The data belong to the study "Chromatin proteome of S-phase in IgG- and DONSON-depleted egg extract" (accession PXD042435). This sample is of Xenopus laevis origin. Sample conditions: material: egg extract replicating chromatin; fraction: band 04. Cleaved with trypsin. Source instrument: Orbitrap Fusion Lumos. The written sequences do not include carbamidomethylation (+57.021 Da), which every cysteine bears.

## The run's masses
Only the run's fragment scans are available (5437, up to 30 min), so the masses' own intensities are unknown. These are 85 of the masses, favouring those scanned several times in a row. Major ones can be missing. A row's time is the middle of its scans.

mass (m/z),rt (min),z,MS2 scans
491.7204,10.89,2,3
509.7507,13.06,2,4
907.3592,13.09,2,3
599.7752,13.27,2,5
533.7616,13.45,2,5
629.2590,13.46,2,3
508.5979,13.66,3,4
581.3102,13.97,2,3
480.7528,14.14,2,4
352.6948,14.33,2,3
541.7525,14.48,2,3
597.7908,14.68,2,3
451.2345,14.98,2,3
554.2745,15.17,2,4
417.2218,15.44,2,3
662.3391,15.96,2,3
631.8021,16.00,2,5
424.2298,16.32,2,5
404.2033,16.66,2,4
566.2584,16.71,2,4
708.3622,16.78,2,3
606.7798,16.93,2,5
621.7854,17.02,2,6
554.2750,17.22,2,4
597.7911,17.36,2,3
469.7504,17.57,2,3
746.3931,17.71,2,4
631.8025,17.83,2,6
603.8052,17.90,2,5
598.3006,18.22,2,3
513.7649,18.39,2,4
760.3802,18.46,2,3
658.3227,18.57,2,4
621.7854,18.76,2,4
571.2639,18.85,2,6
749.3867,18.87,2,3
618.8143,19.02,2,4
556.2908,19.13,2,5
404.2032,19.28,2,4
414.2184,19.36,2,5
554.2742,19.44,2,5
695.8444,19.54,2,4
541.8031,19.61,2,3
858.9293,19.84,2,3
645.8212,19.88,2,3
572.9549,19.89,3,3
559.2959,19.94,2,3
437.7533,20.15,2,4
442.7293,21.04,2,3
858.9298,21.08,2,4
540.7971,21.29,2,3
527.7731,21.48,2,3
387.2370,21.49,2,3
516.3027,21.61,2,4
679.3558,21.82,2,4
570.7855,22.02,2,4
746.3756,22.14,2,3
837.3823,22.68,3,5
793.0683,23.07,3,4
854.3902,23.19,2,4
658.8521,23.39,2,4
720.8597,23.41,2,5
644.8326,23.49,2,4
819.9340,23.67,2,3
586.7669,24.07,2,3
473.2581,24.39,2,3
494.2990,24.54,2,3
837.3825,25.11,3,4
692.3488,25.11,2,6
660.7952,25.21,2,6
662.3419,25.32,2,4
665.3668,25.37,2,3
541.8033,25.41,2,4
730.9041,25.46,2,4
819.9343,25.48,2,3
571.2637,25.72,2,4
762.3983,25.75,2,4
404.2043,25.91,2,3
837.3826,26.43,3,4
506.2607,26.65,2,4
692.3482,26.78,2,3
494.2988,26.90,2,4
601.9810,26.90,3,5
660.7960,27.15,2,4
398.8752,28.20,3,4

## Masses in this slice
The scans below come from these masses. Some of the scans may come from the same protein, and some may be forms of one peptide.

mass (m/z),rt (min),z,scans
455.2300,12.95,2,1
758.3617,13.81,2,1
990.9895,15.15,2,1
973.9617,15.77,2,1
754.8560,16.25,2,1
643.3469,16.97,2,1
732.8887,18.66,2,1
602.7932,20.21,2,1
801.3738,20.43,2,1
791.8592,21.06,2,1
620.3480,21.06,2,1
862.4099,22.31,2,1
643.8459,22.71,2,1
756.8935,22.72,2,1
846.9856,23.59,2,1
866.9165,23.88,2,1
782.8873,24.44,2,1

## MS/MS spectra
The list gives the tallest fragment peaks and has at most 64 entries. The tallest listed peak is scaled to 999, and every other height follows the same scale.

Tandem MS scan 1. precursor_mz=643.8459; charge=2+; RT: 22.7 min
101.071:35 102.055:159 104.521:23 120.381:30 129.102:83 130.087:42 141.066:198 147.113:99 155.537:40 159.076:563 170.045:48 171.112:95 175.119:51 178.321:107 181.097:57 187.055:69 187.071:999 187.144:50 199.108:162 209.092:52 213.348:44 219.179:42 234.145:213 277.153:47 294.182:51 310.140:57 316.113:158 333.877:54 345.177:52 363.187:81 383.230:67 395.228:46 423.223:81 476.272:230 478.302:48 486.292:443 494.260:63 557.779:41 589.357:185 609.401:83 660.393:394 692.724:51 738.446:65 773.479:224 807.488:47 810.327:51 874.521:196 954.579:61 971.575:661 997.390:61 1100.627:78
Best match: GEEPTLALLESK
Probability: 0.99
Labelled peaks: 187.071 [b2]; 971.575 [y9]; 159.076 [a2]; 486.292 [y9++]; 660.393 [y6]; 476.272 [y4]; 773.479 [y7]; 234.145 [y2]; 874.521 [y8]; 589.357 [y5]; 199.108 [int(PT)]; 102.055 [immonium E]; 316.113 [b3]; 147.113 [y1]; 171.112 [int(PT-CO)]; 129.102 [y1-H2O]; 609.401 [int(PTLALL)]; 363.187 [y3]; 1100.627 [y10]; 383.230 [int(PTLA)]; 181.097 [int(PT-H2O)]; 345.177 [y3-H2O]; 130.087 [y1-NH3]

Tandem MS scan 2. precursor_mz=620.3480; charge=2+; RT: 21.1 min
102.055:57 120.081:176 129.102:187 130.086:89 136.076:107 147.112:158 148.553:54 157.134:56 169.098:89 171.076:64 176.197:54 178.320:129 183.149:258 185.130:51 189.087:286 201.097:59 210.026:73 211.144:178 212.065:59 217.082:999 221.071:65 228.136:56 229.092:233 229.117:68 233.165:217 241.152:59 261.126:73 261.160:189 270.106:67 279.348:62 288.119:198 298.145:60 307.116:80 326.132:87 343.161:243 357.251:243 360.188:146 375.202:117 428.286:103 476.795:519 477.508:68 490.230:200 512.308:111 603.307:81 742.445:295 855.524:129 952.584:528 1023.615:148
Best match: SEAPINSLAPIK
Probability: 0.99
Labelled peaks: 217.082 [b2]; 952.584 [y9]; 476.795 [y9++]; 742.445 [y7]; 189.087 [a2]; 183.149 [int(PI-CO)]; 357.251 [y3]; 288.119 [b3]; 129.102 [y1-H2O]; 211.144 [int(PI)]; 147.112 [y1]; 1023.615 [y10]; 855.524 [y8]; 512.308 [y10++]; 428.286 [y4]; 169.098 [int(AP)]; 130.086 [y1-NH3]; 270.106 [b3-H2O]; 102.055 [immonium E]; 228.136 [int(IN)]; 157.134 [int(LA-CO)]; 185.130 [int(LA)]

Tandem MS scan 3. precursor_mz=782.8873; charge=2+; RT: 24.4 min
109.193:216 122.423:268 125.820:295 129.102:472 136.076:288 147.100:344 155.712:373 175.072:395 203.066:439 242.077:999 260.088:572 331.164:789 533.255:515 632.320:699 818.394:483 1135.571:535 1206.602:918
Best match: DSGVAGLFWVQEEK
Probability: 0.99
Labelled peaks: 242.077 [b3-H2O]; 1206.602 [y10]; 632.320 [y5]; 260.088 [b3]; 1135.571 [y9]; 533.255 [y4]; 818.394 [y6]; 129.102 [y1-H2O]; 203.066 [b2]; 175.072 [a2]

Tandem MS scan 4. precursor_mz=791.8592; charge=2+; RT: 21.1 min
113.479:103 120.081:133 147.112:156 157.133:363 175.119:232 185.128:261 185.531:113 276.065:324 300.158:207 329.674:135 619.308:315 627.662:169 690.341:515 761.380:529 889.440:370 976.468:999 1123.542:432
Best match: ALDCFSQAASEVER
Probability: 0.99
Labelled peaks: 976.468 [y9]; 761.380 [y7]; 690.341 [y6]; 1123.542 [y10]; 889.440 [y8]; 157.133 [a2]; 276.065 [int(DC)]; 619.308 [y5]; 185.128 [b2]; 175.119 [y1]; 300.158 [b3]; 120.081 [immonium F]

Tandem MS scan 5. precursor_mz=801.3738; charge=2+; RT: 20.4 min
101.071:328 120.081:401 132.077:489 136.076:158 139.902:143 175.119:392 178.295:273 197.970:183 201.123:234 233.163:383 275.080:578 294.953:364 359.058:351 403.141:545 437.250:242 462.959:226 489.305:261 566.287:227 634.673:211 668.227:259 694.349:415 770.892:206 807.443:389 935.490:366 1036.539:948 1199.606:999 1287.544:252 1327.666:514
Best match: NCQYTQLQEYVR
Probability: 0.99
Labelled peaks: 1199.606 [y9]; 1036.539 [y8]; 275.080 [b2]; 403.141 [b3]; 1327.666 [y10]; 694.349 [y5]; 175.119 [y1]; 807.443 [y6]; 935.490 [y7]; 101.071 [immonium Q]; 437.250 [y3]; 566.287 [y4]; 136.076 [immonium Y]

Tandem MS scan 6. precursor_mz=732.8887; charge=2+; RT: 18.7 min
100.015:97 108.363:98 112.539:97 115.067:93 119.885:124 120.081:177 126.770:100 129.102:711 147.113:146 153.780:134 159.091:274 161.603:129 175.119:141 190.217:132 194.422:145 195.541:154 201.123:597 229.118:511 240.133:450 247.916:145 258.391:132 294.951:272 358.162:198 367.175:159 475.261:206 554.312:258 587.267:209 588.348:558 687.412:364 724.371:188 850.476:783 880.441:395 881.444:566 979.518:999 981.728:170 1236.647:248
Best match: DLEKEYVLAQTR
Probability: 0.99
Labelled peaks: 979.518 [y8]; 850.476 [y7]; 201.123 [a2]; 588.348 [y5]; 229.118 [b2]; 687.412 [y6]; 554.312 [y9++]; 1236.647 [y10]; 475.261 [y4]; 358.162 [b3]; 724.371 [parent-NH3++]; 175.119 [y1]

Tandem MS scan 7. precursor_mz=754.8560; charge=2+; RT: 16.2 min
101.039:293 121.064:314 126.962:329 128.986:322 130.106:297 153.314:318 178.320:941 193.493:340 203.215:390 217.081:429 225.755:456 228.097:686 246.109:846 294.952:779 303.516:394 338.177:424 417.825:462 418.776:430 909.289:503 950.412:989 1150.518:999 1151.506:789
Best match: SSALSLDQSEGSAEK
Probability: 0.60
Labelled peaks: 1150.518 [y11]; 950.412 [y9]; 246.109 [b3]; 228.097 [b3-H2O]

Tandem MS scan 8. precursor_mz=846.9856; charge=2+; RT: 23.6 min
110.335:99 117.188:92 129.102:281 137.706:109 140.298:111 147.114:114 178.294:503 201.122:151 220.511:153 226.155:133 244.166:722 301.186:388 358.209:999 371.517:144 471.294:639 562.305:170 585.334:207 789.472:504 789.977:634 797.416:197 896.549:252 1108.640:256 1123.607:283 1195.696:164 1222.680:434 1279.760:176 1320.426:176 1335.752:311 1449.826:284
Best match: DLSLRPDVNLVIGGPK
Probability: 0.99
Labelled peaks: 358.209 [y4]; 244.166 [y2]; 471.294 [y5]; 789.977 [y15++ iso1]; 789.472 [y15++]; 1222.680 [b11]; 301.186 [y3]; 1335.752 [b12]; 1449.826 [b14]; 1123.607 [b10]; 129.102 [y1-H2O]; 1108.640 [y11]; 896.549 [y9]; 585.334 [b5]; 797.416 [b7]; 562.305 [b10++]; 201.122 [a2]; 226.155 [y2-H2O]; 147.114 [y1]

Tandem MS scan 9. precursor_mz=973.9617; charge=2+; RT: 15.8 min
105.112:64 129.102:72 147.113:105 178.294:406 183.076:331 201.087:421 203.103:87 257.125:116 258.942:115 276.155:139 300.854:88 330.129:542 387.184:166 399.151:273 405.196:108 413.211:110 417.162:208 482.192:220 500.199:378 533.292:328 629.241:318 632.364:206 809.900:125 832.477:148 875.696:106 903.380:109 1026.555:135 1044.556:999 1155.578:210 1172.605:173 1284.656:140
Best match: (ac)-SAESTEQQPDTVVKEEK
Probability: 0.99
Labelled peaks: 1044.556 [y9]; 330.129 [b3]; 201.087 [b2]; 500.199 [b5-H2O]; 183.076 [b2-H2O]; 533.292 [y4]; 629.241 [b6-H2O]; 399.151 [b4-H2O]; 1155.578 [y10-NH3]; 417.162 [b4]; 632.364 [y5]; 1172.605 [y10]; 387.184 [y3-H2O]; 832.477 [y7]; 276.155 [y2]; 1026.555 [y9-H2O]; 257.125 [int(QQ)]; 405.196 [y3]; 147.113 [y1]; 129.102 [y1-H2O]

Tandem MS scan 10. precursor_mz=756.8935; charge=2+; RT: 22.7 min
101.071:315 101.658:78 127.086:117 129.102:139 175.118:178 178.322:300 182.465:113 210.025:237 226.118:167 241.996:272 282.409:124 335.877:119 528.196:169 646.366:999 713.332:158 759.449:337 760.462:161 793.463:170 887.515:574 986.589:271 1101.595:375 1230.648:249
Best match: GPQEDVQLPVFQR
Probability: 0.99
Labelled peaks: 646.366 [y5]; 887.515 [y7]; 1101.595 [y9]; 759.449 [y6]; 101.071 [immonium Q]; 986.589 [y8]; 1230.648 [y10]; 175.118 [y1]; 226.118 [int(PQ)]; 127.086 [a2]

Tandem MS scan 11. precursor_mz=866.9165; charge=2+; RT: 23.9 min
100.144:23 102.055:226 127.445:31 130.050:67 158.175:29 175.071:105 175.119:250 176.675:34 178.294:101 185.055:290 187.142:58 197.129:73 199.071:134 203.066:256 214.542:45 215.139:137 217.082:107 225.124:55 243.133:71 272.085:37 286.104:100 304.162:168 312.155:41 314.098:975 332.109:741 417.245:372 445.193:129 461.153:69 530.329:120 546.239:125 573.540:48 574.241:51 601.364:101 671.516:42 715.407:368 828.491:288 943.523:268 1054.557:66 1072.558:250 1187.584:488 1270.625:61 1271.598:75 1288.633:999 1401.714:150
Best match: DSEITDEDINAILER
Probability: 0.99
Labelled peaks: 1288.633 [y11]; 314.098 [b3-H2O]; 332.109 [b3]; 1187.584 [y10]; 417.245 [y3]; 715.407 [y6]; 185.055 [b2-H2O]; 828.491 [y7]; 943.523 [y8]; 203.066 [b2]; 1072.558 [y9]; 175.119 [y1]; 102.055 [immonium E]; 304.162 [y2]; 1401.714 [y12]; 215.139 [int(IT)]; 199.071 [int(SE-H2O)]; 445.193 [b4]; 546.239 [b5]; 530.329 [y4]; 217.082 [int(SE)]; 175.071 [a2]; 601.364 [y5]; 1271.598 [y11-NH3]; 197.129 [int(IT-H2O)]; 243.133 [int(EI)]; 461.153 [int(TDED)]; 1054.557 [y9-H2O]; 1270.625 [y11-H2O]; 187.142 [int(IT-CO)]; 225.124 [int(EI-H2O)]

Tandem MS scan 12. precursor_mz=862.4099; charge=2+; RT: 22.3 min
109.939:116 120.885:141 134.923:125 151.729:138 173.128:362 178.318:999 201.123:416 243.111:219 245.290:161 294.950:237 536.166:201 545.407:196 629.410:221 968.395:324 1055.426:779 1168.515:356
Best match: SLINQLSGGEDDFNSK
Probability: 0.90
Labelled peaks: 1055.426 [y10]; 201.123 [b2]; 173.128 [a2]; 1168.515 [y11]; 968.395 [y9]; 243.111 [int(NQ)]

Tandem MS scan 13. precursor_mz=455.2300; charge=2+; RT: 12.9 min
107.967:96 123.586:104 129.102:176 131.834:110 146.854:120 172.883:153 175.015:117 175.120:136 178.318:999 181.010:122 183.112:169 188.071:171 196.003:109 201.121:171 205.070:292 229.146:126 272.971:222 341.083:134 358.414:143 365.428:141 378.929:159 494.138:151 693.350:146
Best match: no peptide assigned

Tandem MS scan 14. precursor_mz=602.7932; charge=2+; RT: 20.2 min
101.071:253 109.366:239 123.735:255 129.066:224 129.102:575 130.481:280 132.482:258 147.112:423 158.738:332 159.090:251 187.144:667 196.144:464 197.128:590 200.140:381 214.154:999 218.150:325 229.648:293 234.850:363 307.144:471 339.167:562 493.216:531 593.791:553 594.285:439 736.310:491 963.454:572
Best match: QINIENWCK
Probability: 0.99
Labelled peaks: 214.154 [a2]; 129.102 [y1-H2O]; 963.454 [y7]; 339.167 [b3-NH3]; 593.791 [parent-H2O++]; 493.216 [y3]; 736.310 [y5]; 307.144 [y2]; 594.285 [parent-NH3++]; 147.112 [y1]; 101.071 [a1]; 159.090 [immonium W]

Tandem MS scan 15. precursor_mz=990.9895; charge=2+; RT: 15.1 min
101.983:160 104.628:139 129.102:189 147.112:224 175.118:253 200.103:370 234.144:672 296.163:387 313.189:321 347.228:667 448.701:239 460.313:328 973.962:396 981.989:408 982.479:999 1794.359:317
Best match: QALGENESNQHNQAILSK
Probability: 0.90
Labelled peaks: 982.479 [parent-NH3++]; 234.144 [y2]; 347.228 [y3]; 981.989 [parent-H2O++]; 296.163 [b3-NH3]; 200.103 [b2]; 460.313 [y4]; 313.189 [b3]; 147.112 [y1]; 129.102 [y1-H2O]

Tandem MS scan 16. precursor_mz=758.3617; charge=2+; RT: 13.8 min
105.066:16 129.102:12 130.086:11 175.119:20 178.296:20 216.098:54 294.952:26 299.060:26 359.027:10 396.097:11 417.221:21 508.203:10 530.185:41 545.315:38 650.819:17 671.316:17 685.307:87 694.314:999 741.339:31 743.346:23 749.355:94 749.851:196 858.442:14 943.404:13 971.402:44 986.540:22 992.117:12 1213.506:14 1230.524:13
Best match: SQYEQLAEQNRK with a sodium ion in place of a proton (+21.982 Da) (unlocalised)
Probability: 0.90
Labelled peaks: 749.851 [parent-NH3++]; 685.307 [b11++]; 216.098 [b2]; 971.402 [b8]; 545.315 [y4]; 650.819 [y10++]; 1213.506 [b10]; 129.102 [y1-H2O]; 130.086 [y1-NH3]; 508.203 [b4]

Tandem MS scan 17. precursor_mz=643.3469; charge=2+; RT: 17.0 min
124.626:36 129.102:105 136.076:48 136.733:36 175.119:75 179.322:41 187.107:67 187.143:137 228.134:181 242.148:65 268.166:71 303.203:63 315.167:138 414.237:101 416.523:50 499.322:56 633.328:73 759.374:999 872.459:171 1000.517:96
Best match: VSVQIPSQNGTR
Probability: 0.90
Labelled peaks: 759.374 [y7]; 228.134 [int(VQ)]; 872.459 [y8]; 315.167 [int(SVQ)]; 414.237 [b4]; 1000.517 [y9]; 175.119 [y1]; 268.166 [b3-H2O]; 187.107 [b2]; 242.148 [int(QI)]

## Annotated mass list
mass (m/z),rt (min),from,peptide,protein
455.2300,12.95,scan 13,unknown,-
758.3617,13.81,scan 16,"SQYEQLAEQNRK, carrying a sodium ion in place of a proton (+21.982 Da) at an undetermined site",-
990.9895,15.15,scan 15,QALGENESNQHNQAILSK,Nuclear pore complex protein Nup160 (A0A974HN51)
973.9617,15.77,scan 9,(ac)-SAESTEQQPDTVVKEEK,SWI/SNF-related matrix-associated actin-dependent regulator of chromatin subfamily A member 5 (A0A974DSD6)
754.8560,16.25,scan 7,SSALSLDQSEGSAEK (uncertain),"Cell division cycle associated 2 isoform X1 (A0A8J1MH99), if the peptide is right"
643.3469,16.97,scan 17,VSVQIPSQNGTR,Cell division cycle associated 2 isoform X1 (A0A8J1MH99)
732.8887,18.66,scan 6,DLEKEYVLAQTR,Nuclear pore complex protein Nup160 (A0A974HN51)
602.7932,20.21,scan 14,QINIENWCK,Nuclear pore complex protein Nup160 (A0A974HN51)
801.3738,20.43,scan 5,NCQYTQLQEYVR,Nuclear pore complex protein Nup160 (A0A974HN51)
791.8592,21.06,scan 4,ALDCFSQAASEVER,Nuclear pore complex protein Nup160 (A0A974HN51)
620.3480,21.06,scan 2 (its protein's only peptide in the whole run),SEAPINSLAPIK,znf687.L (rests on one peptide)
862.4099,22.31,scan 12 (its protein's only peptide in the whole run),SLINQLSGGEDDFNSK,fanci.L (rests on one peptide)
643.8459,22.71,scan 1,GEEPTLALLESK,Cell division cycle associated 2 isoform X1 (A0A8J1MH99)
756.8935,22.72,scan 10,GPQEDVQLPVFQR,Cell division cycle associated 2 isoform X1 (A0A8J1MH99)
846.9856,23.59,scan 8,DLSLRPDVNLVIGGPK,Nuclear pore complex protein Nup160 (A0A974HN51)
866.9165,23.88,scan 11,DSEITDEDINAILER,SWI/SNF-related matrix-associated actin-dependent regulator of chromatin subfamily A member 5 (A0A974DSD6)
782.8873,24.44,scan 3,DSGVAGLFWVQEEK,Cell division cycle associated 2 isoform X1 (A0A8J1MH99)

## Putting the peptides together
- Scans 1, 3, 10 and 17: 4 peptides of Cell division cycle associated 2 isoform X1 (LOC100462920, A0A8J1MH99). These scans cover residues 42-54, 876-887, 899-910 and 1041-1054 of its 1144 residues. Scan 7 may belong here too.
- Scans 4, 5, 6, 8, 14 and 15: 6 peptides of Nuclear pore complex protein Nup160 (XELAEV_18021930mg, A0A974HN51). These scans cover residues 63-78, 525-533, 881-892, 922-935, 1177-1188 and 1389-1406 of its 1435 residues.
- Scans 9 and 11: 2 peptides of SWI/SNF-related matrix-associated actin-dependent regulator of chromatin subfamily A member 5 (XELAEV_18009263mg, A0A974DSD6). These scans cover residues 2-18 and 659-673 of its 1046 residues.